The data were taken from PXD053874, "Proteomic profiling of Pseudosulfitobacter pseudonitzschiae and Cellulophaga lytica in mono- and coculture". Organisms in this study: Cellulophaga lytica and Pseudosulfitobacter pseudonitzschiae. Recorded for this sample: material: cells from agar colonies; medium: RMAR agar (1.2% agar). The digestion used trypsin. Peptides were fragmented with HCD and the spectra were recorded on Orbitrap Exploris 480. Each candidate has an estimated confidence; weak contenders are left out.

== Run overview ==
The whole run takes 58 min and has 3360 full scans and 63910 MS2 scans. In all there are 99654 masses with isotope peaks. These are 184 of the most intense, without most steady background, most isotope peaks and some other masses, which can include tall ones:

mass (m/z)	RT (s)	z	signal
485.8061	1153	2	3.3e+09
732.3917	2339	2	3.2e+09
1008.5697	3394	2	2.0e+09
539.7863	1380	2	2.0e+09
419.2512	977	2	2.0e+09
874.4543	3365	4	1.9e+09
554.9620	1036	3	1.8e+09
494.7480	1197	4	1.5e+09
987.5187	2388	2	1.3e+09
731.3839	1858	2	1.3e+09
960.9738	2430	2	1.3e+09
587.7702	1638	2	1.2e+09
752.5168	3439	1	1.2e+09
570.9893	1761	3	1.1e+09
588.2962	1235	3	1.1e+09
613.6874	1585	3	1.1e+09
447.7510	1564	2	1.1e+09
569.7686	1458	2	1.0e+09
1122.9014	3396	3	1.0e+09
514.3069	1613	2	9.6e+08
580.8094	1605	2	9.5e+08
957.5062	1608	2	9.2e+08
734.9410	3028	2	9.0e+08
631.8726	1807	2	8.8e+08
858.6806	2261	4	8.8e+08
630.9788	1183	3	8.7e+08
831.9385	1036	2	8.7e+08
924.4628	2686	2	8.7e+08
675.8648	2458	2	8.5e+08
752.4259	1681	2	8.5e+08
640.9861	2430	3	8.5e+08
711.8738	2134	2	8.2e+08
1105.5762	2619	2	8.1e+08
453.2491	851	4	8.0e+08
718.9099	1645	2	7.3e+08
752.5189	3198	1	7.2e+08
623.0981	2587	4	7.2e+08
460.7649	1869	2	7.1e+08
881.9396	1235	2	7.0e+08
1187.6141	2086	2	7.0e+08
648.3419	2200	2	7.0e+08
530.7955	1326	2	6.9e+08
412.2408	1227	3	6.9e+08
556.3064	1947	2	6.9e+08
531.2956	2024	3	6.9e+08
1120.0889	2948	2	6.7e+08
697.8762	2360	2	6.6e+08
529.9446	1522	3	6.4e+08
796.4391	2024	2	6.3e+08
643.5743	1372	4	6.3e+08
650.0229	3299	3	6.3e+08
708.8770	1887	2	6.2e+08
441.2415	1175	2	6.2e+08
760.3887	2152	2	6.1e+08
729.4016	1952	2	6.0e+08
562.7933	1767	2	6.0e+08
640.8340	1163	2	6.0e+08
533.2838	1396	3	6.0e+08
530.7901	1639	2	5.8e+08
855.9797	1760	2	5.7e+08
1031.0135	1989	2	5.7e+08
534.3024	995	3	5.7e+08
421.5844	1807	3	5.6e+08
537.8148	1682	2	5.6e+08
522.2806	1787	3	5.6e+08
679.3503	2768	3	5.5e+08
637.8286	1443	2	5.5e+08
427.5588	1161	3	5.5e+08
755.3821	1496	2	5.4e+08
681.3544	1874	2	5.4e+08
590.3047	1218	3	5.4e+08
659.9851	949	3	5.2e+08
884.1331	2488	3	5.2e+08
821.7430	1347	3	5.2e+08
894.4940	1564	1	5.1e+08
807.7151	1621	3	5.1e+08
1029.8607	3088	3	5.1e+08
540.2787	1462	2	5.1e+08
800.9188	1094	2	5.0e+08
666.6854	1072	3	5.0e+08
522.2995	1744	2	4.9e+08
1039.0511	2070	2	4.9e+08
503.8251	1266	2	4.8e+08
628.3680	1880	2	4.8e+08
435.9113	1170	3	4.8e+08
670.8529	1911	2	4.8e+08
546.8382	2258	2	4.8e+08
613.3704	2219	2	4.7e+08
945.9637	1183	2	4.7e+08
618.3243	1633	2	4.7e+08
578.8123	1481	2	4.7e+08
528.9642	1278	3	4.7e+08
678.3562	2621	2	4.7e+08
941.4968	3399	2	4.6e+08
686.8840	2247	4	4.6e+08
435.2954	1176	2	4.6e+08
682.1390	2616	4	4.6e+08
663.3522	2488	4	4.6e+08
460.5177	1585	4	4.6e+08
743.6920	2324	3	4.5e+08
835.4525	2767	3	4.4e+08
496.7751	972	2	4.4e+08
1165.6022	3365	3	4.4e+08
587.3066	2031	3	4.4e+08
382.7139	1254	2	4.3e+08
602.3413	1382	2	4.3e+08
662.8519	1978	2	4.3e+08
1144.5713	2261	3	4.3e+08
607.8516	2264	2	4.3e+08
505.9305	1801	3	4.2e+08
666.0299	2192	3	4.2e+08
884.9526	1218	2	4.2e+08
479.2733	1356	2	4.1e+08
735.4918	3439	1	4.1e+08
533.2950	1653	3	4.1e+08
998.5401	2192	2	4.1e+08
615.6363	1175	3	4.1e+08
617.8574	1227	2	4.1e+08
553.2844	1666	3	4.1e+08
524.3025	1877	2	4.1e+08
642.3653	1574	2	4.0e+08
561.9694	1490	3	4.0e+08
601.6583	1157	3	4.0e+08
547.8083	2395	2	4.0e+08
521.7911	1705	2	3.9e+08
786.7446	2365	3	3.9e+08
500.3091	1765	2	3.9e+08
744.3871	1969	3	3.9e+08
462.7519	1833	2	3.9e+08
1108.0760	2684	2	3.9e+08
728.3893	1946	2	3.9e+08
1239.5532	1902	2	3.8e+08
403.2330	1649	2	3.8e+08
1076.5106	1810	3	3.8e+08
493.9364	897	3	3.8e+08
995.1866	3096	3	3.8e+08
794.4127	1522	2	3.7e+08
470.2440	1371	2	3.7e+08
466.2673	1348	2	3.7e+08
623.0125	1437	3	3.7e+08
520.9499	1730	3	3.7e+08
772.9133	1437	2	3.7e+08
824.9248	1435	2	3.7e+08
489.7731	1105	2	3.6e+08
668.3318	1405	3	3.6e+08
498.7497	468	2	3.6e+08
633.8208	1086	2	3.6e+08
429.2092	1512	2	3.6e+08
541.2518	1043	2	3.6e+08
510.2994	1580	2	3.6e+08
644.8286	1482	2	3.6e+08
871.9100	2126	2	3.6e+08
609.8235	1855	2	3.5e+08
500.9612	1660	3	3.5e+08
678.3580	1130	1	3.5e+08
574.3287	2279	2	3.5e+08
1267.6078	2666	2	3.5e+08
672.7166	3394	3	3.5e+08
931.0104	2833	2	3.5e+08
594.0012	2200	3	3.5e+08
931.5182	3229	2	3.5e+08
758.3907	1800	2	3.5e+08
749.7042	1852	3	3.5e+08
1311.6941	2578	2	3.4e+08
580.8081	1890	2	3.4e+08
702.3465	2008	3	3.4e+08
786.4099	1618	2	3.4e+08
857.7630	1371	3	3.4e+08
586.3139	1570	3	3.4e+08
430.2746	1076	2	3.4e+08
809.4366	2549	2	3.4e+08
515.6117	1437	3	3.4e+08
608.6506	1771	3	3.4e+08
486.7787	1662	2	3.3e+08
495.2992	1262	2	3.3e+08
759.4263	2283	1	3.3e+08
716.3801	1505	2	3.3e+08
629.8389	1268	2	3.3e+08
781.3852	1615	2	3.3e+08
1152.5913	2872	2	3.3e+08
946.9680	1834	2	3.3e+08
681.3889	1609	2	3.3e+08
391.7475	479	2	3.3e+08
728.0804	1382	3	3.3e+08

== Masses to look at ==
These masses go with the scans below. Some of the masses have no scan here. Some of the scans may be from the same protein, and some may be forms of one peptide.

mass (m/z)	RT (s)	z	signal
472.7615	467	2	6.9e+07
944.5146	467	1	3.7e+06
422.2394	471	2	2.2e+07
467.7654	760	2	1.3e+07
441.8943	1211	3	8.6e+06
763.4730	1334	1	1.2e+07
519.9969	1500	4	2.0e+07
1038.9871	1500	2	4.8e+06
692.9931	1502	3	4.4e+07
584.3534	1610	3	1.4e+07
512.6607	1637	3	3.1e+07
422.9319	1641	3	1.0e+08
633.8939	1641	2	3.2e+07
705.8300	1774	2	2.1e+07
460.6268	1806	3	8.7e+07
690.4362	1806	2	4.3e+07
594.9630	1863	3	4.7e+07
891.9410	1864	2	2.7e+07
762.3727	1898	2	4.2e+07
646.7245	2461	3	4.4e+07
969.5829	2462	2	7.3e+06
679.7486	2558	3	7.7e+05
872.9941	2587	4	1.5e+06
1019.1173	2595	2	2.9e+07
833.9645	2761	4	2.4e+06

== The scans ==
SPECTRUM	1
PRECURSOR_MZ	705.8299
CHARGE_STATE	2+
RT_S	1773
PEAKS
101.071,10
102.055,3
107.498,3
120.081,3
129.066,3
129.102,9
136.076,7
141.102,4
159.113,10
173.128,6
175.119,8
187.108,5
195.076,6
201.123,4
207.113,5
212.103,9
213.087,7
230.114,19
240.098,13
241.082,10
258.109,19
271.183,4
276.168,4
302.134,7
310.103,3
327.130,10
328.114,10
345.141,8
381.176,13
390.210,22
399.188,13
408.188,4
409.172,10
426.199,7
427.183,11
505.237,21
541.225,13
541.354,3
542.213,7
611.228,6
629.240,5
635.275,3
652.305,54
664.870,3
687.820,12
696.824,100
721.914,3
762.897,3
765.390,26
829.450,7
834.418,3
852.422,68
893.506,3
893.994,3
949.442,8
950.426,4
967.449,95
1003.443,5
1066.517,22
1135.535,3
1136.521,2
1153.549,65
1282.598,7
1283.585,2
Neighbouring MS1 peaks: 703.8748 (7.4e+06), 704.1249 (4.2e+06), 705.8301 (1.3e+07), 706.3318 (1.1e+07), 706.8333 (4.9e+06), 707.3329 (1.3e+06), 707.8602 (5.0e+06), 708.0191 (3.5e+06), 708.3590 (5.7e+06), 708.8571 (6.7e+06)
Peaks accounted for:
- a1, 101.071
- imm E, 102.055
- imm F, 120.081
- internal SV-CO, 159.113
- internal SL-CO, 173.128
- y1, 175.119
- internal SV, 187.108
- internal SL, 201.123
- a2, 230.114
- b2-H2O, 240.098
- b2-NH3, 241.082
- b2, 258.109
- y2, 276.168
- internal SVD, 302.134
- b3-H2O, 327.130
- b3-NH3, 328.114
- b3, 345.141
- y3, 390.210
- b4-H2O, 426.199
- b4-NH3, 427.183
- y4, 505.237
- b5-H2O, 541.225
- b5-NH3, 542.213
- b6-NH3, 629.240
- y5-NH3, 635.275
- y5, 652.305
- parent-H2O++, 696.824
- y6, 765.390
- y7-H2O, 834.418
- y7, 852.422
- y8-H2O, 949.442
- y8-NH3, 950.426
- y8, 967.449
- b9-H2O, 1003.443
- y9, 1066.517
- y10-H2O, 1135.535
- y10-NH3, 1136.521
- y10, 1153.549
- y11, 1282.598
Rank 1: QESVDSLFDNTR
Chance of being right: 0.99
Protein: DNA-directed RNA polymerase subunit beta' (rpoC, F0RA29)

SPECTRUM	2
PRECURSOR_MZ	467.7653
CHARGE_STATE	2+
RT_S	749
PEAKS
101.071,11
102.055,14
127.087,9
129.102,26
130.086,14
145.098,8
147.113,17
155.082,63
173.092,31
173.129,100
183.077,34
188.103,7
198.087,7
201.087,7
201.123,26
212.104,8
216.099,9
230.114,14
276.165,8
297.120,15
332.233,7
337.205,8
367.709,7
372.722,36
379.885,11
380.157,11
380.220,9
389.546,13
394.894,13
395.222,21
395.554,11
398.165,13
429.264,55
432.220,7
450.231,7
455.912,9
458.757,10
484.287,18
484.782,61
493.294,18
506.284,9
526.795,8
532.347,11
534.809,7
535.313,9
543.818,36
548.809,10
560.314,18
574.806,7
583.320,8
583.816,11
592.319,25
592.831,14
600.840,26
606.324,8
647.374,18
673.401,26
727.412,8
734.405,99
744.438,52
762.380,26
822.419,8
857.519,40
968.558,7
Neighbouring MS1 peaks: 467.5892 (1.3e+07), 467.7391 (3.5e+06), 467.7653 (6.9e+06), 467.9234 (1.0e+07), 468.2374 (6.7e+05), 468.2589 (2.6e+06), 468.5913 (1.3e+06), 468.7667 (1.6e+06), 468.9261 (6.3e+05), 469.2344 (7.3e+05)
Peaks accounted for:
- y1-H2O, 129.102
- y1-NH3, 130.086
- y1, 147.113
- a2, 173.129
- b2, 201.123
- y3, 332.233
- y7++, 367.709
- parent-H2O++, 458.757
- y5, 532.347
- y6, 647.374
- y7, 734.405
Rank 1: SLSDSLKGK
Chance of being right: 0.99
Protein: DNA-directed RNA polymerase subunit beta' (rpoC, F0RA29)
Likely also present: EANTQLAIRQEK, 3+, precursor 467.59. Ions: b2 201.087, y4 560.314, y5 673.401, y6 744.438, y7 857.519

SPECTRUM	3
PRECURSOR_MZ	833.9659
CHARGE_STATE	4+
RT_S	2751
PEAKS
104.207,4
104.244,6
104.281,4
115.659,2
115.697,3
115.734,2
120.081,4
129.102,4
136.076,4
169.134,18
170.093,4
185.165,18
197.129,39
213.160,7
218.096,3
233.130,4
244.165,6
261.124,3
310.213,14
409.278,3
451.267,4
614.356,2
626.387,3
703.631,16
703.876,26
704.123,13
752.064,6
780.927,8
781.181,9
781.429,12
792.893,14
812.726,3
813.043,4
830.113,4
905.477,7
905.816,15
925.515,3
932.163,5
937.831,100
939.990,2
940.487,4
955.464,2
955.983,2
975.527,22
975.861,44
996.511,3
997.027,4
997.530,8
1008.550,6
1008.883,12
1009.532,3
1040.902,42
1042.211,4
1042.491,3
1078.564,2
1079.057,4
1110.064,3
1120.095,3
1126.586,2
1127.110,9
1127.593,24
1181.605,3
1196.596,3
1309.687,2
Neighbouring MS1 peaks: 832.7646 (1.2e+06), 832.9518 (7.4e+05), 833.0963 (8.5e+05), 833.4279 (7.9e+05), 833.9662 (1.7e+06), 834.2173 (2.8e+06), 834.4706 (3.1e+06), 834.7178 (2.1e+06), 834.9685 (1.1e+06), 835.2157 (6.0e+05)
Peaks accounted for:
- imm F, 120.081
- imm Y, 136.076
- internal PV-CO, 169.134
- a2, 185.165
- internal PV, 197.129
- b2, 213.160
- b3, 310.213
- b4, 409.278
- y3, 451.267
- y28++++, 780.927
- y28++++ M+1, 781.181
- y28++++ M+2, 781.429
- y14++, 792.893
- y22+++, 830.113
- y24+++, 905.477
- y24+++ M+1, 905.816
- y25+++, 937.831
- y26+++, 975.527
- y26+++ M+1, 975.861
- y27+++, 1008.550
- y27+++ M+1, 1008.883
- y28+++, 1040.902
Rank 1: VIPVIPPELRPLVPLDGGRFATSDLNDLYR
Chance of being right: 0.90
Protein: DNA-directed RNA polymerase subunit beta' (rpoC, F0RA29)

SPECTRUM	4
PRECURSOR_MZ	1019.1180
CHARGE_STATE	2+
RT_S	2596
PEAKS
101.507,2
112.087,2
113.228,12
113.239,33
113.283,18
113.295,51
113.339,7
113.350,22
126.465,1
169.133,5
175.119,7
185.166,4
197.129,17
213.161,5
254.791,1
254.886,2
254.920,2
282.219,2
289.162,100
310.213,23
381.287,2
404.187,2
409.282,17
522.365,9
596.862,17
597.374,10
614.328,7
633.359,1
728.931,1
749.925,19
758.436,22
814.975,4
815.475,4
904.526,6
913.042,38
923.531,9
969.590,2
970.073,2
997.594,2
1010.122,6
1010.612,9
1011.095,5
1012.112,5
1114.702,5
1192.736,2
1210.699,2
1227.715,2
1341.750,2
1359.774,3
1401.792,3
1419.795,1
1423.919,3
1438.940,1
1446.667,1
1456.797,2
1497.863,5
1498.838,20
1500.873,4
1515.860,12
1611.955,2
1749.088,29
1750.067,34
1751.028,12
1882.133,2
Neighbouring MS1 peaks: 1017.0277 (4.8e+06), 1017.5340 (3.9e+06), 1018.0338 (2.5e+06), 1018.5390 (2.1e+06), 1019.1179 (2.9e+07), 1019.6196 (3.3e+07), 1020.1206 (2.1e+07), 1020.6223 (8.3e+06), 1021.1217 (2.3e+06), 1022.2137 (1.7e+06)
Against scan 3, the neutral mass is about 1295.61 Da lighter. Recurring here: that scan's b2, b3 and b4.
Peaks accounted for:
- imm R-NH3, 112.087
- internal PV-CO, 169.133
- y1, 175.119
- a2, 185.166
- internal PV, 197.129
- b2, 213.161
- a3, 282.219
- y3, 289.162
- b3, 310.213
- a4, 381.287
- y4, 404.187
- b4, 409.282
- b5, 522.365
- y11++, 596.862
- b11-H2O++, 597.374
- y6, 614.328
- internal PVIPPE, 633.359
- y14-NH3++, 749.925
- y14++, 758.436
- y15++, 814.975
- y15++ M+1, 815.475
- y17-NH3++, 904.526
- y17++, 913.042
- y9, 923.531
- y18++, 969.590
- parent-H2O++, 1010.122
- parent-NH3++, 1010.612
- b10, 1114.702
- y13-NH3, 1401.792
- b13, 1423.919
- y14-H2O, 1497.863
- y14-NH3, 1498.838
- y14, 1515.860
- b16, 1749.088
Rank 1: VIPVIPPELRPLVPLDGGR
Chance of being right: 0.99
Protein: DNA-directed RNA polymerase subunit beta' (rpoC, F0RA29)

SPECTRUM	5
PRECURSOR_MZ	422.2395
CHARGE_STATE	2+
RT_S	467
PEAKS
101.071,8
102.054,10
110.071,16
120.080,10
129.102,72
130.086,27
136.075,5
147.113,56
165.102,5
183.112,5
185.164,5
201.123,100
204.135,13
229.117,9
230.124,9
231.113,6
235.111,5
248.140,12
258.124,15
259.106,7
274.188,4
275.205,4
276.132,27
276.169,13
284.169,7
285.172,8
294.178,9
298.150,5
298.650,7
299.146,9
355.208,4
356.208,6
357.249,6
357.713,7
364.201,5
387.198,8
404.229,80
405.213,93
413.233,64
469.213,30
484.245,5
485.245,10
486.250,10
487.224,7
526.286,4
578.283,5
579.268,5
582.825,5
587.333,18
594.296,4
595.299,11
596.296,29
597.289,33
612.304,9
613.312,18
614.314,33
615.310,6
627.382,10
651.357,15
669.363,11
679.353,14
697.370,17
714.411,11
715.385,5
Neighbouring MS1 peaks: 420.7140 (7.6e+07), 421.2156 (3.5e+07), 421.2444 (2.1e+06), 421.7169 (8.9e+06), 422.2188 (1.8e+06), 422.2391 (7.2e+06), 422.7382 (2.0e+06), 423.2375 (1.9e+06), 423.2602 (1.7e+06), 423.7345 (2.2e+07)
Peaks accounted for:
- a1, 102.054
- y1-H2O, 129.102
- y1-NH3, 130.086
- y1, 147.113
- b4-H2O++, 235.111
- y3, 357.249
- y6++, 357.713
- parent-H2O++, 413.233
- b4-H2O, 469.213
- b4, 487.224
- y5, 627.382
- a6, 669.363
- b6-H2O, 679.353
- b6, 697.370
Rank 1: ESNRPLK
Chance of being right: 0.95
Protein: DNA-directed RNA polymerase subunit beta' (rpoC, F0RA29)

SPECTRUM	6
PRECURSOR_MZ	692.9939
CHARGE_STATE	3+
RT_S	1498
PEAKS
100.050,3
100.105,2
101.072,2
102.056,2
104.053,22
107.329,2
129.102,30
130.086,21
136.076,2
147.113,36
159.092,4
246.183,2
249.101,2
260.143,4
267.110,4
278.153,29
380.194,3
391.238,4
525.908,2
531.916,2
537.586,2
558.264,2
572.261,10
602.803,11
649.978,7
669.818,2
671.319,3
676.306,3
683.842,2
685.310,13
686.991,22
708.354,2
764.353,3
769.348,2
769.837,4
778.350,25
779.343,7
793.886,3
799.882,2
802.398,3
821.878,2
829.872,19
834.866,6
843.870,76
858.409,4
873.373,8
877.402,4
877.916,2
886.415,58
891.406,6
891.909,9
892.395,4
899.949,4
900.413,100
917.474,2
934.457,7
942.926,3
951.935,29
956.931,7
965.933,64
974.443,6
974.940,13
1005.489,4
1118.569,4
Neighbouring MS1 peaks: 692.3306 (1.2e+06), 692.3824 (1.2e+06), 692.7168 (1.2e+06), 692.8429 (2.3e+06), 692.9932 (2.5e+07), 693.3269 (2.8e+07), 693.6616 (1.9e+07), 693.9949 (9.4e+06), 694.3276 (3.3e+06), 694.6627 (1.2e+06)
Peaks accounted for:
- imm Q, 101.072
- a1, 102.056
- imm M, 104.053
- y1-H2O, 129.102
- y1-NH3, 130.086
- y1, 147.113
- imm W, 159.092
- y2-H2O, 260.143
- y2, 278.153
- y3, 391.238
- b9++, 572.261
- y9++, 602.803
- y15+++, 649.978
- b11-H2O++, 676.306
- b11++, 685.310
- parent-H2O+++, 686.991
- y5, 708.354
- b12-H2O++, 769.348
- b12-NH3++, 769.837
- b12++, 778.350
- y12-NH3++, 793.886
- y12++, 802.398
- b13-H2O++, 834.866
- b13++, 843.870
- y13-NH3++, 858.409
- b7, 873.373
- b14-H2O++, 891.406
- b14-H2O++ M+1, 891.909
- b14++, 900.413
- y7, 934.457
- b15-H2O++, 956.931
- b15++, 965.933
Rank 1: ESQENRENRPEWMIMK
Chance of being right: 0.98
Protein: DNA-directed RNA polymerase subunit beta' (rpoC, F0RA29)

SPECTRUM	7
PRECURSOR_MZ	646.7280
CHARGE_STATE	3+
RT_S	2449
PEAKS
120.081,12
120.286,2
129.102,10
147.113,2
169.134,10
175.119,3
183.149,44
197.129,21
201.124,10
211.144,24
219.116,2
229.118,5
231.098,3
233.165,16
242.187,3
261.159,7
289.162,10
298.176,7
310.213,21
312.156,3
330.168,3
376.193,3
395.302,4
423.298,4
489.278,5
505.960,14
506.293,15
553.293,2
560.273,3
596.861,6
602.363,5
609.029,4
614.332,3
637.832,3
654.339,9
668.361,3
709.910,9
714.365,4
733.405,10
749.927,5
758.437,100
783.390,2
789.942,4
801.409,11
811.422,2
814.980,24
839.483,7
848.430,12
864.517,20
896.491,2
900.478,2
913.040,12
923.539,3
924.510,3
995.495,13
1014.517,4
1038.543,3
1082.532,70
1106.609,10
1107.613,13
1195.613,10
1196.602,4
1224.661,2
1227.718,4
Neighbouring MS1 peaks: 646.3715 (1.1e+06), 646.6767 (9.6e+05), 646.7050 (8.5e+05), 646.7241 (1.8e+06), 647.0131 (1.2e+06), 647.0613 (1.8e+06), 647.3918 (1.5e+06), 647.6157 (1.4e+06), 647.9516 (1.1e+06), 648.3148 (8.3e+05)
Compared with scan 4, the neutral mass is about 99.06 Da lighter. Recurring here: that scan's y1, y3, y6, y9, y11++, y14++, y15++ and y17++. Shifted by that mass: that scan's b5 to 423.298 (b4 here).
Peaks accounted for:
- internal PV-CO, 169.134
- y1, 175.119
- a2, 183.149
- internal PV, 197.129
- internal LD-CO, 201.124
- b2, 211.144
- internal LD, 229.118
- y3, 289.162
- b3, 310.213
- a4, 395.302
- b4, 423.298
- y11++, 596.861
- y17+++, 609.029
- y6, 614.332
- y13++, 709.910
- y14-NH3++, 749.927
- y14++, 758.437
- y15++, 814.980
- y16++, 864.517
- y17++, 913.040
- y9, 923.539
Rank 1: IPVIPPELRPLVPLDGGR
Chance of being right: 0.90
Protein: DNA-directed RNA polymerase subunit beta' (rpoC, F0RA29)

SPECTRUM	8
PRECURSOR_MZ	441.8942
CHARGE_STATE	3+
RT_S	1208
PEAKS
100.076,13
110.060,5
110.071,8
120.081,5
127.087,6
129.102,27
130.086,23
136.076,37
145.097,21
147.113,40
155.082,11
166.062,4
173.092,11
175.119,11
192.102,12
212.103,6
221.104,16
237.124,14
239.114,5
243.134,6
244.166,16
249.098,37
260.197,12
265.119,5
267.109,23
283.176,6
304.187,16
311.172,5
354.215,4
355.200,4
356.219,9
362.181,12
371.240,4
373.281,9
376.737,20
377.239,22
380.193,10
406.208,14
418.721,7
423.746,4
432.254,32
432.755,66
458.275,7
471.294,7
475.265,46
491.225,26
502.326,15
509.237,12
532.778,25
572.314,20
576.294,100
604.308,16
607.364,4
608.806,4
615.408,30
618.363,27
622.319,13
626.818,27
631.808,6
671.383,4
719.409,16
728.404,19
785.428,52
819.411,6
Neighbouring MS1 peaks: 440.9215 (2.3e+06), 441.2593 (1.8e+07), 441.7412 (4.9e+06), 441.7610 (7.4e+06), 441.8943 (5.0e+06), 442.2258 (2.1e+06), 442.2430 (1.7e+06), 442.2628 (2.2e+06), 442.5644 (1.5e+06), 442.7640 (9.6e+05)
Peaks accounted for:
- imm Y, 136.076
- a2, 145.097
- b2-H2O, 155.082
- b2, 173.092
- y1, 175.119
- y4++, 304.187
- y6++, 418.721
- y7++, 475.265
- y8++, 532.778
- y9++, 576.294
- y4, 607.364
- y10++, 626.818
- y6-NH3, 819.411
Rank 1: ATSDLNDLYRR
Chance of being right: 0.99
Protein: DNA-directed RNA polymerase subunit beta' (rpoC, F0RA29)

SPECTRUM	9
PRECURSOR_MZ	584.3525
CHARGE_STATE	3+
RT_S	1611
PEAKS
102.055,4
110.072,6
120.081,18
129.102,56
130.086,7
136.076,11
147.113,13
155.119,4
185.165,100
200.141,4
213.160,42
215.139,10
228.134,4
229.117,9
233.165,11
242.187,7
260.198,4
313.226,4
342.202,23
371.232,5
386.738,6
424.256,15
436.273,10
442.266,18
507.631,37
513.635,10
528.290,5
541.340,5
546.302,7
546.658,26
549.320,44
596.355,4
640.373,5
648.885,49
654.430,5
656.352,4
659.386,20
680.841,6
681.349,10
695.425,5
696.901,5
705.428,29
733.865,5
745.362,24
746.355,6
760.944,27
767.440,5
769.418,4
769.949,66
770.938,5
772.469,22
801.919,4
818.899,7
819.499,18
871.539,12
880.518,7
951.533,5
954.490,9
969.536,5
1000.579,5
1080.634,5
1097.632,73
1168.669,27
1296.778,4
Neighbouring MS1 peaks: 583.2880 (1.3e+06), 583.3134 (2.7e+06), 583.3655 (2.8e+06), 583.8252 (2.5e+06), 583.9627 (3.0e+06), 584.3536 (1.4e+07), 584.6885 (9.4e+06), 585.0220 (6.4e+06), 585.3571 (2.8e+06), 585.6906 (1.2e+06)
Peaks accounted for:
- imm E, 102.055
- y1-H2O, 129.102
- y1-NH3, 130.086
- y1, 147.113
- a2, 185.165
- internal KA, 200.141
- b2, 213.160
- internal VE, 229.117
- internal IK, 242.187
- internal IKA, 313.226
- b3, 342.202
- internal EIK, 371.232
- y6++, 386.738
- y7++, 436.273
- internal EIKA, 442.266
- y13+++, 513.635
- y4-H2O, 528.290
- y4, 546.302
- y14+++, 546.658
- y9++, 549.320
- y11-NH3++, 640.373
- y11++, 648.885
- y5, 659.386
- y12++, 705.428
- y13-H2O++, 760.944
- y13++, 769.949
- y6, 772.469
- y7, 871.539
- b8, 880.518
- y8, 1000.579
- y9, 1097.632
- y10, 1168.669
Rank 1: LVEIKAPEVILRNEK
Chance of being right: 0.99
Protein: DNA-directed RNA polymerase subunit beta' (rpoC, F0RA29)

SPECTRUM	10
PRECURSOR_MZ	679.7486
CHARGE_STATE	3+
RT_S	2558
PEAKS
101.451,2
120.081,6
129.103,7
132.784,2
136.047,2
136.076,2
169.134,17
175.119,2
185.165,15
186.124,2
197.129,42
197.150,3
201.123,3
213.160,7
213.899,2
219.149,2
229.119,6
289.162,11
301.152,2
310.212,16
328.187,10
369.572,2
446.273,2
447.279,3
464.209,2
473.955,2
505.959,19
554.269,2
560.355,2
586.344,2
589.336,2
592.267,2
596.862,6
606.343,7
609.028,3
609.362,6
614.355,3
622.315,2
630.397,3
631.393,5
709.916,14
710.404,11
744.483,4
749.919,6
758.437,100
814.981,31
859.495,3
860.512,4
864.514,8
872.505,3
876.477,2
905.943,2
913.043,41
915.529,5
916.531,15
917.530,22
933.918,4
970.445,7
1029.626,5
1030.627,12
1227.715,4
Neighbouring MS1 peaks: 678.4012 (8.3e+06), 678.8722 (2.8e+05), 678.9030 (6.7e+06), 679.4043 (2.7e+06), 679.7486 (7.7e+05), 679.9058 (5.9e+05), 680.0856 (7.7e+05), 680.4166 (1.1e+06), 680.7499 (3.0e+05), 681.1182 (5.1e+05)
The same neutral mass as scan 4, in a different charge state. Shared peaks include that scan's b2, b3, y1, y3, y11++, y14++, y15++ and y17++.
Peaks accounted for:
- internal PV-CO, 169.134
- y1, 175.119
- a2, 185.165
- internal PV, 197.129
- internal LD-CO, 201.123
- b2, 213.160
- internal LD, 229.119
- y3, 289.162
- b3, 310.212
- y11++, 596.862
- y17+++, 609.028
- y17+++ M+1, 609.362
- y13++, 709.916
- y14-NH3++, 749.919
- y14++, 758.437
- y15++, 814.981
- y16++, 864.514
- y17++, 913.043
Rank 1: VIPVIPPELRPLVPLDGGR
Chance of being right: 0.90
Protein: DNA-directed RNA polymerase subunit beta' (rpoC, F0RA29)

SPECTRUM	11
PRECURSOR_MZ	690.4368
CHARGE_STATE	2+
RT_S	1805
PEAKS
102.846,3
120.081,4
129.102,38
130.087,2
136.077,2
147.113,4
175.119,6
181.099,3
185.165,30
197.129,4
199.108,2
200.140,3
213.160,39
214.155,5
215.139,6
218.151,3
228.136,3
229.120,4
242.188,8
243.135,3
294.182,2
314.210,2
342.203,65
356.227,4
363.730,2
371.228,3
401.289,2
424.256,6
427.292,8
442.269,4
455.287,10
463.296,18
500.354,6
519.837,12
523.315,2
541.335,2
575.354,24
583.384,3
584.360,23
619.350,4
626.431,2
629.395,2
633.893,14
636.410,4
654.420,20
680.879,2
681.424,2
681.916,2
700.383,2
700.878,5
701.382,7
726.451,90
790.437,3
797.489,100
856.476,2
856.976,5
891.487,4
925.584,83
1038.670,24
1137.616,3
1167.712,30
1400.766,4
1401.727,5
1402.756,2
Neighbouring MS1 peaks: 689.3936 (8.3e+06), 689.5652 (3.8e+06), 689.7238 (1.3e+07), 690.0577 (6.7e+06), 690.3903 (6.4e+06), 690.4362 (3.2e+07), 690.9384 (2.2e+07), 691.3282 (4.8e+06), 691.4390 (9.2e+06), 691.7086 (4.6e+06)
Relative to scan 9, this peptide measures about 371.18 Da lighter. The peaks in common include scan 9's b2 and b3. Moved by the same mass: scan 9's y4 to 175.119 (y1 here), y6 to 401.289 (y3 here), y7 to 500.354 (y4 here), y8 to 629.395 (y5 here), y9 to 726.451 (y6 here).
Peaks accounted for:
- y1, 175.119
- a2, 185.165
- internal KA, 200.140
- b2, 213.160
- internal EI-CO, 215.139
- internal VE, 229.120
- internal IK, 242.188
- internal EI, 243.135
- a3, 314.210
- b3, 342.203
- y6++, 363.730
- internal EIK, 371.228
- y3, 401.289
- a4, 427.292
- internal EIKA, 442.269
- b4, 455.287
- y8++, 463.296
- y4, 500.354
- y9++, 519.837
- y10-H2O++, 575.354
- b5, 583.384
- y10++, 584.360
- y5, 629.395
- y11++, 633.893
- b6-H2O, 636.410
- b6, 654.420
- parent-H2O++, 681.424
- parent-NH3++, 681.916
- y6, 726.451
- y7, 797.489
- y8, 925.584
- y9, 1038.670
- y10, 1167.712
Rank 1: LVEIKAPEVILR
Chance of being right: 0.99
Protein: DNA-directed RNA polymerase subunit beta' (rpoC, F0RA29)

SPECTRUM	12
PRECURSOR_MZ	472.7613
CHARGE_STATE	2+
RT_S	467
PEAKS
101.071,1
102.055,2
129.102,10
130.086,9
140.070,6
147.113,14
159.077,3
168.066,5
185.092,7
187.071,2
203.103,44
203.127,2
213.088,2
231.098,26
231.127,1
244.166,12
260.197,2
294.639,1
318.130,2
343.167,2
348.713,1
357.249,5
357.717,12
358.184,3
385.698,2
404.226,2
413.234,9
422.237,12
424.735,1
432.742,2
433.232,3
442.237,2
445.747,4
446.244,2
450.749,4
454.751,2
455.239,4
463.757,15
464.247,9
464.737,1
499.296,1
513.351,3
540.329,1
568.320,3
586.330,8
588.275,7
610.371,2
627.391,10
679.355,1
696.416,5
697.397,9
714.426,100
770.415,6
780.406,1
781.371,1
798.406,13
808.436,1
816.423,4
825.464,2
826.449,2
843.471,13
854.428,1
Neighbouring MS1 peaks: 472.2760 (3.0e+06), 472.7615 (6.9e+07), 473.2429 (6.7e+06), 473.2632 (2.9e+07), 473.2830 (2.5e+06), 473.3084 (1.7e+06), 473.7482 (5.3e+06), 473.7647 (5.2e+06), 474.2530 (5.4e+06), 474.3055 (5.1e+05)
Against scan 5, the neutral mass is about 101.04 Da heavier. Shared peaks include that scan's y1, y3, y5 and y6++. Moved by the same mass: that scan's b4 to 588.275 (b5 here), b6 to 798.406 (b7 here).
Peaks accounted for:
- imm E, 102.055
- y1-H2O, 129.102
- y1-NH3, 130.086
- y1, 147.113
- a2, 203.103
- b2-H2O, 213.088
- b2, 231.098
- y2, 260.197
- b5++, 294.639
- b3, 318.130
- b6++, 343.167
- y6-H2O++, 348.713
- y3, 357.249
- y6++, 357.717
- internal SNR, 358.184
- y7-H2O++, 413.234
- y7++, 422.237
- internal SNRP, 455.239
- parent-H2O++, 463.757
- parent-NH3++, 464.247
- y4, 513.351
- b5, 588.275
- y5-NH3, 610.371
- y5, 627.391
- y6-H2O, 696.416
- y6-NH3, 697.397
- y6, 714.426
- a7, 770.415
- b7-H2O, 780.406
- b7, 798.406
- y7-H2O, 825.464
- y7-NH3, 826.449
- y7, 843.471
Rank 1: TESNRPLK
Chance of being right: 0.99
Protein: DNA-directed RNA polymerase subunit beta' (rpoC, F0RA29)

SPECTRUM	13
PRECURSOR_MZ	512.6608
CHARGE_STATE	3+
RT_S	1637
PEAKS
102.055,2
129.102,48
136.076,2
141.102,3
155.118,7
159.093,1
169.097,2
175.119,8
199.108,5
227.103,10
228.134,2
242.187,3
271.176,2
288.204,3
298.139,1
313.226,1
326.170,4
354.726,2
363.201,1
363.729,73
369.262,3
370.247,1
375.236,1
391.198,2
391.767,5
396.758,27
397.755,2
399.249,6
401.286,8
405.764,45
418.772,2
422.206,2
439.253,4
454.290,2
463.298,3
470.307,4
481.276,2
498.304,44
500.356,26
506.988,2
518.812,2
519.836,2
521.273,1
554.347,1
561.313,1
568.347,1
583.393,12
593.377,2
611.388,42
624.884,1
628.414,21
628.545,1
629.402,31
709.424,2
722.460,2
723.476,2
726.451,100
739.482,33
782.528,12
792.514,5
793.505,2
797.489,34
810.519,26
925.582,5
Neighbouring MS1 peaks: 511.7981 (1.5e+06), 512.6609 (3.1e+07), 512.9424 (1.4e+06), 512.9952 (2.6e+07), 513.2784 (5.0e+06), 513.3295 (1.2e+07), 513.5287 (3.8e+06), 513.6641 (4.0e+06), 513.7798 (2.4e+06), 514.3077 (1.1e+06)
Relative to scan 11, this peptide measures about 156.10 Da heavier. The peaks in common include that scan's y4, y5, y6, y6++, y7, y8, y8++ and y9++. Moved by the same mass: scan 11's b2 to 369.262 (b3 here), b3 to 498.304 (b4 here), b4 to 611.388 (b5 here), b5 to 739.482 (b6 here), b6 to 810.519 (b7 here).
Peaks accounted for:
- imm E, 102.055
- internal AP-CO, 141.102
- internal AP, 169.097
- y1, 175.119
- internal PE-CO, 199.108
- internal PE, 227.103
- internal IK, 242.187
- y2-NH3, 271.176
- y2, 288.204
- internal APE, 298.139
- internal IKA, 313.226
- internal PEV, 326.170
- y6-H2O++, 354.726
- y6++, 363.729
- b3, 369.262
- b6++, 370.247
- b7-H2O++, 396.758
- y7++, 399.249
- y3, 401.286
- b7++, 405.764
- internal PEVI, 439.253
- b8++, 454.290
- y8++, 463.298
- a4, 470.307
- b4-NH3, 481.276
- b4, 498.304
- y4, 500.356
- parent-NH3+++, 506.988
- b9++, 518.812
- y9++, 519.836
- b10++, 568.347
- a5, 583.393
- b5-H2O, 593.377
- b5, 611.388
- b11++, 624.884
- y5, 629.402
- y6-NH3, 709.424
- b6-NH3, 722.460
- y6, 726.451
- b6, 739.482
- a7, 782.528
- b7-H2O, 792.514
- y7, 797.489
- b7, 810.519
- y8, 925.582
Rank 1: RLVEIKAPEVILR
Chance of being right: 0.99
Protein: DNA-directed RNA polymerase subunit beta' (rpoC, F0RA29)

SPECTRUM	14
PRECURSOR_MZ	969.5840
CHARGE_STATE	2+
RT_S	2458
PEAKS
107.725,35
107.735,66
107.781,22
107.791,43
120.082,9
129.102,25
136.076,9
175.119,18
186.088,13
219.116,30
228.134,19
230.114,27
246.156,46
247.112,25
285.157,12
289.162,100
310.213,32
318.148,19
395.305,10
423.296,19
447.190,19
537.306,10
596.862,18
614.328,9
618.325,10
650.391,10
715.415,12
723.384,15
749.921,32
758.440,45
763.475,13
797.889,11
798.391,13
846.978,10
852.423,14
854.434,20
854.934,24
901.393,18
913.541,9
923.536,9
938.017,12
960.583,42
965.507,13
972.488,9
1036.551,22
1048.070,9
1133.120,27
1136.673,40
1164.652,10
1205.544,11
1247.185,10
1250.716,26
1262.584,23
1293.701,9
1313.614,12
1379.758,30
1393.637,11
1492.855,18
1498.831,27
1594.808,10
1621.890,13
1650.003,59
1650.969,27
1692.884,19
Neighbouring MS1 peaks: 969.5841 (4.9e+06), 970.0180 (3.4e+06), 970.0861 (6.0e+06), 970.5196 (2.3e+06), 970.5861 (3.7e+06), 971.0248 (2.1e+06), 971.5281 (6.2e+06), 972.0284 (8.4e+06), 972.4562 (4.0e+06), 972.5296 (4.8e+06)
The same neutral mass as scan 7, at another charge and at about the same time. Shared peaks include scan 7's b3, b4, y1, y3, y6, y9, y11++ and y14++.
Peaks accounted for:
- y1, 175.119
- y3, 289.162
- b3, 310.213
- a4, 395.305
- b4, 423.296
- y11++, 596.862
- y6, 614.328
- y14-NH3++, 749.921
- y14++, 758.440
- y9, 923.536
- parent-H2O++, 960.583
- y14-NH3, 1498.831
- b15, 1650.003
Rank 1: IPVIPPELRPLVPLDGGR
Chance of being right: 0.90
Protein: DNA-directed RNA polymerase subunit beta' (rpoC, F0RA29)

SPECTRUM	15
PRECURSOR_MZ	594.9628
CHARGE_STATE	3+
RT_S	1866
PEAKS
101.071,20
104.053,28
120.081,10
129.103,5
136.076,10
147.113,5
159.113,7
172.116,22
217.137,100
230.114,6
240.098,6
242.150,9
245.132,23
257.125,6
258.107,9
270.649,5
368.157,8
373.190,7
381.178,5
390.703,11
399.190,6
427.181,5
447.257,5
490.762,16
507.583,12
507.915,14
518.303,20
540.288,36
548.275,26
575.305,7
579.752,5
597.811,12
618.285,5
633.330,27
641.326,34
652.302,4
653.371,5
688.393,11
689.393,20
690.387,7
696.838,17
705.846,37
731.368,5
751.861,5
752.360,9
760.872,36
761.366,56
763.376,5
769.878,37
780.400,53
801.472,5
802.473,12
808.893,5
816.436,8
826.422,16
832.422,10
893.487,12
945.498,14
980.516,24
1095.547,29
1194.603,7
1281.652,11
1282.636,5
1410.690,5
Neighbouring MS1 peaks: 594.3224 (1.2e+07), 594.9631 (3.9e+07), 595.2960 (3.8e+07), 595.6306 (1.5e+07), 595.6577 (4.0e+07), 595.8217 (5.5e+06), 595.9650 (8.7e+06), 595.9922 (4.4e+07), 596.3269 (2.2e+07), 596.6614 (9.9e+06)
Peaks accounted for:
- imm Q, 101.071
- imm M, 104.053
- imm F, 120.081
- y1-H2O, 129.103
- y1, 147.113
- a2, 217.137
- internal LQ, 242.150
- b2, 245.132
- b3, 373.190
- y6++, 390.703
- y8++, 490.762
- y4, 518.303
- y9++, 548.275
- y10++, 597.811
- y5, 633.330
- y11++, 641.326
- y12-H2O++, 696.838
- y12++, 705.846
- y13-H2O++, 760.872
- y13-NH3++, 761.366
- y6-NH3, 763.376
- y13++, 769.878
- y6, 780.400
- y14++, 826.422
- y7, 893.487
- y8, 980.516
- y9, 1095.547
- y10, 1194.603
- y11, 1281.652
- y12, 1410.690
Rank 1: MLQESVDSLFDNTRK
Chance of being right: 0.99
Protein: DNA-directed RNA polymerase subunit beta' (rpoC, F0RA29)
Likely also present: EGAQILEDALK, 2+, precursor 593.82. Ions: b3 258.107, y5 575.305, y6 688.393, y7 801.472

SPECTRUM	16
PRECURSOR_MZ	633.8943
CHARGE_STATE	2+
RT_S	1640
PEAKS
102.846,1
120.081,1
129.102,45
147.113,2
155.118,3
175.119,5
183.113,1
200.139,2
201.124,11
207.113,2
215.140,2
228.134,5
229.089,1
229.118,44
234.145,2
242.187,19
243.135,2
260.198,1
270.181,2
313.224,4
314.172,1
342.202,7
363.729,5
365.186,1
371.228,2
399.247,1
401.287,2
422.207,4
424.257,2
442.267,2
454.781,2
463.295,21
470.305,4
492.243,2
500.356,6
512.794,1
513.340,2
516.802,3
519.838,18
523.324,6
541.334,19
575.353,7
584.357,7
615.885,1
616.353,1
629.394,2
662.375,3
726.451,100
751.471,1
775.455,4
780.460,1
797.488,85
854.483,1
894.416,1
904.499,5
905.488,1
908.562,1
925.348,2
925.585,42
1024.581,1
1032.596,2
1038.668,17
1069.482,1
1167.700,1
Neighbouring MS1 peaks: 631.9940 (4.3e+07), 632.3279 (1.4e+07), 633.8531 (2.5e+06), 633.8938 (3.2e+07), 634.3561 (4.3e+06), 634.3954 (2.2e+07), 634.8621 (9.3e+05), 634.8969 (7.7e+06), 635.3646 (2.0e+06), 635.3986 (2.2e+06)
Against scan 11, this peptide measures about 113.08 Da lighter. Recurring here: scan 11's y6++, y7, y8, y8++, y9, y9++, y10 and y10++. Moved by the same mass: scan 11's b3 to 229.118 (b2 here), b4 to 342.202 (b3 here), b6 to 541.334 (b5 here).
Peaks accounted for:
- y1, 175.119
- internal KA, 200.139
- a2, 201.124
- internal EI-CO, 215.140
- b2, 229.118
- internal IK, 242.187
- internal EI, 243.135
- internal IKA, 313.224
- b3, 342.202
- y6++, 363.729
- internal EIK, 371.228
- y7++, 399.247
- y3, 401.287
- internal EIKA, 442.267
- y8-NH3++, 454.781
- y8++, 463.295
- y4, 500.356
- a5, 513.340
- y9++, 519.838
- b5-H2O, 523.324
- b5, 541.334
- y10-H2O++, 575.353
- y10++, 584.357
- y5, 629.394
- y6, 726.451
- y7-NH3, 780.460
- y7, 797.488
- y8-NH3, 908.562
- y8, 925.585
- y9, 1038.668
- y10, 1167.700
Rank 1: VEIKAPEVILR
Chance of being right: 0.99
Protein: DNA-directed RNA polymerase subunit beta' (rpoC, F0RA29)

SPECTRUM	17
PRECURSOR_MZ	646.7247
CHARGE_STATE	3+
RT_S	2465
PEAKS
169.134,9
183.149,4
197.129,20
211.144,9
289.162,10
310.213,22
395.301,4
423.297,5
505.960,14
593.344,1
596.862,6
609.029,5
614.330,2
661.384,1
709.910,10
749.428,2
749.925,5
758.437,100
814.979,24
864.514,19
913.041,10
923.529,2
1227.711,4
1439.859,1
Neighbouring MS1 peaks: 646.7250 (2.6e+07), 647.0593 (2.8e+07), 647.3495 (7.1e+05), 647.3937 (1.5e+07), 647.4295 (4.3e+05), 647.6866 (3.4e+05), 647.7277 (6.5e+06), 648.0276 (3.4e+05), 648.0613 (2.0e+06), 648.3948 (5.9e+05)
The same neutral mass as scan 14, in a different charge state and at about the same time. Shared peaks include that scan's b3, b4, y3, y6, y9, y11++ and y14++.
Peaks accounted for:
- internal PV-CO, 169.134
- a2, 183.149
- internal PV, 197.129
- b2, 211.144
- y3, 289.162
- b3, 310.213
- a4, 395.301
- b4, 423.297
- internal PPELR, 593.344
- y11++, 596.862
- y17+++, 609.029
- y6, 614.330
- y12++, 661.384
- y13++, 709.910
- y14-H2O++, 749.428
- y14-NH3++, 749.925
- y14++, 758.437
- y15++, 814.979
- y16++, 864.514
- y17++, 913.041
- y9, 923.529
Rank 1: IPVIPPELRPLVPLDGGR
Chance of being right: 0.99
Protein: DNA-directed RNA polymerase subunit beta' (rpoC, F0RA29)

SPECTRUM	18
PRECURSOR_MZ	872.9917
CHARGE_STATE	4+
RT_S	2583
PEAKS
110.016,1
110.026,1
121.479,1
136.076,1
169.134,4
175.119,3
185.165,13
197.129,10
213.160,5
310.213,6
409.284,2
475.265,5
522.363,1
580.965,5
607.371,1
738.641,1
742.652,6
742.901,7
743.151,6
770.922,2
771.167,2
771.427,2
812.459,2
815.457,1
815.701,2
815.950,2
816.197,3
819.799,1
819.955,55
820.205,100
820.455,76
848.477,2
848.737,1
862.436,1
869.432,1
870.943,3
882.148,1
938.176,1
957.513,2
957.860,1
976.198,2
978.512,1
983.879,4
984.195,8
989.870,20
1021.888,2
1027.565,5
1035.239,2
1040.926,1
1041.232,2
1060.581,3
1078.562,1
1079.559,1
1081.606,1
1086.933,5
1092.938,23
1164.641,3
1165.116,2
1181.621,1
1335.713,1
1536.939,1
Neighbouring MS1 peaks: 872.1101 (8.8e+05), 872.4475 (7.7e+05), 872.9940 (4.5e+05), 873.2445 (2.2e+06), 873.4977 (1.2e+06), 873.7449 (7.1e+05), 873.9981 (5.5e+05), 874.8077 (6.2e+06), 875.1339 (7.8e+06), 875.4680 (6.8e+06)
Relative to scan 3, the neutral mass is about 156.10 Da heavier. Recurring here: that scan's b2, b3 and b4. Shifted by that mass, divided by the ion's charge: that scan's y3 to 607.371 (y4 here), y14++ to 870.943 (y15++ here), y22+++ to 882.148 (y23+++ here), y24+++ to 957.513 (y25+++ here), y25+++ to 989.870 (y26+++ here).
Peaks accounted for:
- imm Y, 136.076
- y1, 175.119
- a2, 185.165
- b2, 213.160
- b3, 310.213
- b4, 409.284
- y7++, 475.265
- b5, 522.363
- y15+++, 580.965
- y4, 607.371
- y29++++, 819.955
- y29++++ M+1, 820.205
- y29++++ M+2, 820.455
- y15-NH3++, 862.436
- y15++, 870.943
- y23+++, 882.148
- y25+++, 957.513
- y26+++, 989.870
- y27+++, 1027.565
- y28+++, 1060.581
- y29+++, 1092.938
Rank 1: VIPVIPPELRPLVPLDGGRFATSDLNDLYRR
Chance of being right: 0.90
Protein: DNA-directed RNA polymerase subunit beta' (rpoC, F0RA29)

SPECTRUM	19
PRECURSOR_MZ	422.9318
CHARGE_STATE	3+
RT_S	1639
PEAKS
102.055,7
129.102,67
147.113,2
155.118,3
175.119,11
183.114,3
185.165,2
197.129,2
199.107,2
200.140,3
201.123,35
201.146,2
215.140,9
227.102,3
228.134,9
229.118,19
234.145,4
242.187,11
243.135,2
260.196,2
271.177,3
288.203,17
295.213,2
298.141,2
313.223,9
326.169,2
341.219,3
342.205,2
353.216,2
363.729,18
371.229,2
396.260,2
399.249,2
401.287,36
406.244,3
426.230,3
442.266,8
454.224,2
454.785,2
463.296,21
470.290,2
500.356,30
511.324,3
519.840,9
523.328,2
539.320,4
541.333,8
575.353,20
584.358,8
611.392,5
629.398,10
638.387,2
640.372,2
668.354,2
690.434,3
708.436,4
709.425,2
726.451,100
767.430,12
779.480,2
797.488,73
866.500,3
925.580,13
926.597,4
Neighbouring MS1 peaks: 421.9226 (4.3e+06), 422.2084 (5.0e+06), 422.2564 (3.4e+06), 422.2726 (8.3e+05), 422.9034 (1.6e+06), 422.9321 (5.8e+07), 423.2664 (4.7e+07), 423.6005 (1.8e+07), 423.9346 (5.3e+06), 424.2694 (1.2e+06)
Same neutral mass as scan 16, in a different charge state and at about the same time. Shared peaks include that scan's y6, y6++, y7, y7++, y8, y8++, y9++ and y10++.
Peaks accounted for:
- imm E, 102.055
- y1, 175.119
- internal PE-CO, 199.107
- internal KA, 200.140
- a2, 201.123
- y3++, 201.146
- internal EI-CO, 215.140
- internal PE, 227.102
- b2, 229.118
- internal IK, 242.187
- internal EI, 243.135
- y2-NH3, 271.177
- y2, 288.203
- internal APE, 298.141
- internal IKA, 313.223
- internal PEV, 326.169
- b3, 342.205
- internal EIK-H2O, 353.216
- y6++, 363.729
- internal EIK, 371.229
- y7++, 399.249
- y3, 401.287
- internal EIKA, 442.266
- y8-NH3++, 454.785
- y8++, 463.296
- y4, 500.356
- y9-NH3++, 511.324
- y9++, 519.840
- b5-H2O, 523.328
- b5, 541.333
- y10-H2O++, 575.353
- y10++, 584.358
- y5-H2O, 611.392
- y5, 629.398
- b6, 638.387
- y6-H2O, 708.436
- y6-NH3, 709.425
- y6, 726.451
- b7, 767.430
- y7-H2O, 779.480
- y7, 797.488
- b8, 866.500
- y8, 925.580
Rank 1: VEIKAPEVILR
Chance of being right: 0.99
Protein: DNA-directed RNA polymerase subunit beta' (rpoC, F0RA29)

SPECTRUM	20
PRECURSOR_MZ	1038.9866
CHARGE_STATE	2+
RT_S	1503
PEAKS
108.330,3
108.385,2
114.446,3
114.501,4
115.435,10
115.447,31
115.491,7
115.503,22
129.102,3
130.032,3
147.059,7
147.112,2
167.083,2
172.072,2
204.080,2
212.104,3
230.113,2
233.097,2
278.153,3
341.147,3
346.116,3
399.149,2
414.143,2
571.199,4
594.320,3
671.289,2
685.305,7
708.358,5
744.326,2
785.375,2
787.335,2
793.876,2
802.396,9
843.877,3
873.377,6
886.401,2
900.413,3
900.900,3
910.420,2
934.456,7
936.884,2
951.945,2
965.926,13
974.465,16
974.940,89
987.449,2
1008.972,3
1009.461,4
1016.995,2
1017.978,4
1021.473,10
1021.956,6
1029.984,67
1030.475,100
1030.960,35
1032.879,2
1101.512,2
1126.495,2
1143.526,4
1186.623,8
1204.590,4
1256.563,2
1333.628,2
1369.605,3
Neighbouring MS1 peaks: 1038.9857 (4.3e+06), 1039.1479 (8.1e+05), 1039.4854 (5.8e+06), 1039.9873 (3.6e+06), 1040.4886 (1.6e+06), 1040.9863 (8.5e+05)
Same neutral mass as scan 6, in a different charge state and at about the same time. Recurring here: scan 6's b13++, b14++, b15++, y1, y2, y5, y7 and y12++.
Peaks accounted for:
- y1-H2O, 129.102
- y1, 147.112
- y2, 278.153
- b5-NH3, 571.199
- b11++, 685.305
- y5, 708.358
- b6, 744.326
- y12-NH3++, 793.876
- y12++, 802.396
- b13++, 843.877
- b7, 873.377
- b14++, 900.413
- y7, 934.456
- b15++, 965.926
- y15++, 974.465
- parent-H2O++, 1029.984
- parent-NH3++, 1030.475
- b9-NH3, 1126.495
- b9, 1143.526
- y9, 1204.590
- y10, 1333.628
- b11, 1369.605
Rank 1: ESQENRENRPEWMIMK
Chance of being right: 0.99
Protein: DNA-directed RNA polymerase subunit beta' (rpoC, F0RA29)

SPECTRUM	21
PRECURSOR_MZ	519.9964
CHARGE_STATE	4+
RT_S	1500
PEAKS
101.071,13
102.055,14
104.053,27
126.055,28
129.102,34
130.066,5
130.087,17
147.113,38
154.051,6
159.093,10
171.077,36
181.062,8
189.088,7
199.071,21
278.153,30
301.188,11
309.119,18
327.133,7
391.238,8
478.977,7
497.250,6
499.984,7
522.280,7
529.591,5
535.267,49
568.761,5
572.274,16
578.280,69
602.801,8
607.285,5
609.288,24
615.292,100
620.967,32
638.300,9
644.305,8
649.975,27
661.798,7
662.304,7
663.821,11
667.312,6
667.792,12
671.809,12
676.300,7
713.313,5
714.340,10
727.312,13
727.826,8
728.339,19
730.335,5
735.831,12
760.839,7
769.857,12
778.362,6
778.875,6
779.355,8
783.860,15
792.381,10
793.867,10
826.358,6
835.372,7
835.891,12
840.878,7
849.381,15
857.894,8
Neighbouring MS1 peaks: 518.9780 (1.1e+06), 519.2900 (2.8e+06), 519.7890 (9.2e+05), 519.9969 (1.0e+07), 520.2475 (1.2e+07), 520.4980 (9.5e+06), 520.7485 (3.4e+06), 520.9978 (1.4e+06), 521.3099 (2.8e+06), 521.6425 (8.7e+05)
Same neutral mass as scan 6, in a different charge state and at about the same time. Recurring here: scan 6's y1, y2, y3, y9++ and y15+++.
Peaks accounted for:
- imm Q, 101.071
- a1, 102.055
- imm M, 104.053
- y1-H2O, 129.102
- y1-NH3, 130.087
- y1, 147.113
- imm W, 159.093
- a2, 189.088
- b2-H2O, 199.071
- y2, 278.153
- b3-H2O, 327.133
- y3, 391.238
- y11+++, 497.250
- y4, 522.280
- y12+++, 535.267
- y13+++, 578.280
- y9++, 602.801
- y14+++, 620.967
- y15+++, 649.975
- b11-H2O++, 676.300
Rank 1: ESQENRENRPEWMIMK
Chance of being right: 0.99
Protein: DNA-directed RNA polymerase subunit beta' (rpoC, F0RA29)

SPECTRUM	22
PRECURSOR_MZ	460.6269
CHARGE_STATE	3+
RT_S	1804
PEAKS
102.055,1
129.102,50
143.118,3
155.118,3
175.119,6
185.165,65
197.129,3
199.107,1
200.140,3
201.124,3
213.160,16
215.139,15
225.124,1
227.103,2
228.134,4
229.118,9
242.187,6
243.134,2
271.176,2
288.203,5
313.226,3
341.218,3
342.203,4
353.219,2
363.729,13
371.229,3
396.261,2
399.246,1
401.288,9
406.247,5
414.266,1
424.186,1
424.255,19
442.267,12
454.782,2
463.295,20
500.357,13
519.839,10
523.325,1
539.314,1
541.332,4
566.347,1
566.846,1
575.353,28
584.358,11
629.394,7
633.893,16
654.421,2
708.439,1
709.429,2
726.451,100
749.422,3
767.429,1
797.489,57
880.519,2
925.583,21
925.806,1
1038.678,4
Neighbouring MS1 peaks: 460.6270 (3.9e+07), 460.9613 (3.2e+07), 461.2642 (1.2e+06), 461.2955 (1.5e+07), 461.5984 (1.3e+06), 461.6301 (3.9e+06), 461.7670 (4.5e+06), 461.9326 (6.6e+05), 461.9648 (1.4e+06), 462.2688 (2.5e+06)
Same neutral mass as scan 11, in a different charge state and at about the same time. The peaks in common include that scan's y6, y6++, y7, y8, y8++, y9++, y10++ and y11++.
Peaks accounted for:
- imm E, 102.055
- y1, 175.119
- a2, 185.165
- internal PE-CO, 199.107
- internal KA, 200.140
- internal VE-CO, 201.124
- b2, 213.160
- internal EI-CO, 215.139
- internal EI-H2O, 225.124
- internal PE, 227.103
- internal VE, 229.118
- internal IK, 242.187
- internal EI, 243.134
- y2-NH3, 271.176
- y2, 288.203
- internal IKA, 313.226
- b3, 342.203
- internal EIK-H2O, 353.219
- y6++, 363.729
- internal EIK, 371.229
- y7++, 399.246
- y3, 401.288
- internal EIKA, 442.267
- y8-NH3++, 454.782
- y8++, 463.295
- y4, 500.357
- y9++, 519.839
- y10-H2O++, 575.353
- y10++, 584.358
- y5, 629.394
- y11++, 633.893
- b6, 654.421
- y6-H2O, 708.439
- y6-NH3, 709.429
- y6, 726.451
- y7, 797.489
- b8, 880.519
- y8, 925.583
Rank 1: LVEIKAPEVILR
Chance of being right: 0.99
Protein: DNA-directed RNA polymerase subunit beta' (rpoC, F0RA29)

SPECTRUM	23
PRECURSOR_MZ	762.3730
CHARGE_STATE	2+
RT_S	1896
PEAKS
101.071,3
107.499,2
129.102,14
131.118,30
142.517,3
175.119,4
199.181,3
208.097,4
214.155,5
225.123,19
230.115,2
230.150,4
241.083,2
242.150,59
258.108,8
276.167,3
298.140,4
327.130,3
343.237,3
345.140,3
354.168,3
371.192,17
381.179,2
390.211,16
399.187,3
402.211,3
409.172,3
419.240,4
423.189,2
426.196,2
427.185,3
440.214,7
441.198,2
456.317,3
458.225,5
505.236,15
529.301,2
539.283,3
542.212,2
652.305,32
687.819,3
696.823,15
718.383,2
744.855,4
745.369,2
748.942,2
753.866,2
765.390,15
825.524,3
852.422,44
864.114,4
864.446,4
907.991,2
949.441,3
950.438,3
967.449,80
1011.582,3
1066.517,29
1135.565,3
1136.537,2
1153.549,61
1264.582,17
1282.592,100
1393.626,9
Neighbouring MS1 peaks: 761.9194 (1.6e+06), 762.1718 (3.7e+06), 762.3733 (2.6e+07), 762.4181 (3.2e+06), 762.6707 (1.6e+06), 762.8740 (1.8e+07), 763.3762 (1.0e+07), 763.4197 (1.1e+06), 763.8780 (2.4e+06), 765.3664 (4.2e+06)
Compared with scan 1, the neutral mass is about 113.09 Da heavier. The peaks in common include that scan's y4, y5, y6, y7, y8, y9, y10 and y11. Moved by the same mass: scan 1's b2 to 371.192 (b3 here), b3 to 458.225 (b4 here).
Peaks accounted for:
- imm Q, 101.071
- y1, 175.119
- a2, 214.155
- b2-NH3, 225.123
- internal QE-CO, 230.115
- b2, 242.150
- internal QE, 258.108
- y2, 276.167
- internal QES-H2O, 327.130
- internal QES, 345.140
- b3-NH3, 354.168
- b3, 371.192
- y3, 390.211
- b4-H2O, 440.214
- b4-NH3, 441.198
- b4, 458.225
- y4, 505.236
- b5-H2O, 539.283
- y5, 652.305
- y12-H2O++, 696.823
- y6, 765.390
- y7, 852.422
- y8-H2O, 949.441
- y8-H2O M+1, 950.438
- y8, 967.449
- y9, 1066.517
- y10, 1153.549
- y11-H2O, 1264.582
- y11, 1282.592
- y12-NH3, 1393.626
Rank 1: LQESVDSLFDNTR
Chance of being right: 0.99
Protein: DNA-directed RNA polymerase subunit beta' (rpoC, F0RA29)

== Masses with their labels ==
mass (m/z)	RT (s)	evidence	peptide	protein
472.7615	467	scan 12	TESNRPLK	rpoC
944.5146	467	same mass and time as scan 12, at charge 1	TESNRPLK	rpoC
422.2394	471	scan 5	ESNRPLK	rpoC
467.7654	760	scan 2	SLSDSLKGK	rpoC
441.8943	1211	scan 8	ATSDLNDLYRR	rpoC
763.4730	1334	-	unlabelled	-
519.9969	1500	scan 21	ESQENRENRPEWMIMK	rpoC
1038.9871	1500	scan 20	ESQENRENRPEWMIMK	rpoC
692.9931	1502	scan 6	ESQENRENRPEWMIMK	rpoC
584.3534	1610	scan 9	LVEIKAPEVILRNEK	rpoC
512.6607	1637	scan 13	RLVEIKAPEVILR	rpoC
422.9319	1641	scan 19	VEIKAPEVILR	rpoC
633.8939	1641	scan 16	VEIKAPEVILR	rpoC
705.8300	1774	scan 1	QESVDSLFDNTR	rpoC
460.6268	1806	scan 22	LVEIKAPEVILR	rpoC
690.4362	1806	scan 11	LVEIKAPEVILR	rpoC
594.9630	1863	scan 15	MLQESVDSLFDNTRK	rpoC
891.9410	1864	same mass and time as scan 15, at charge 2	MLQESVDSLFDNTRK	rpoC
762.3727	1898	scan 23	LQESVDSLFDNTR	rpoC
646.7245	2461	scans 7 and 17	IPVIPPELRPLVPLDGGR	rpoC
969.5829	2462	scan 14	IPVIPPELRPLVPLDGGR	rpoC
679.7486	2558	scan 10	VIPVIPPELRPLVPLDGGR	rpoC
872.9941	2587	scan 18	VIPVIPPELRPLVPLDGGRFATSDLNDLYRR	rpoC
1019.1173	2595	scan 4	VIPVIPPELRPLVPLDGGR	rpoC
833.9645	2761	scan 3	VIPVIPPELRPLVPLDGGRFATSDLNDLYR	rpoC

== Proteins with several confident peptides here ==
- Scans 1, 2, 3, 4, 5, 6, 7, 8, 9, 10, 11, 12, 13, 14, 15, 16, 17, 18, 19, 20, 21, 22 and 23: 16 peptides of DNA-directed RNA polymerase subunit beta' (rpoC, F0RA29). These scans cover residues 242-288, 298-313, 315-329 and 335-351 of its 1432 residues.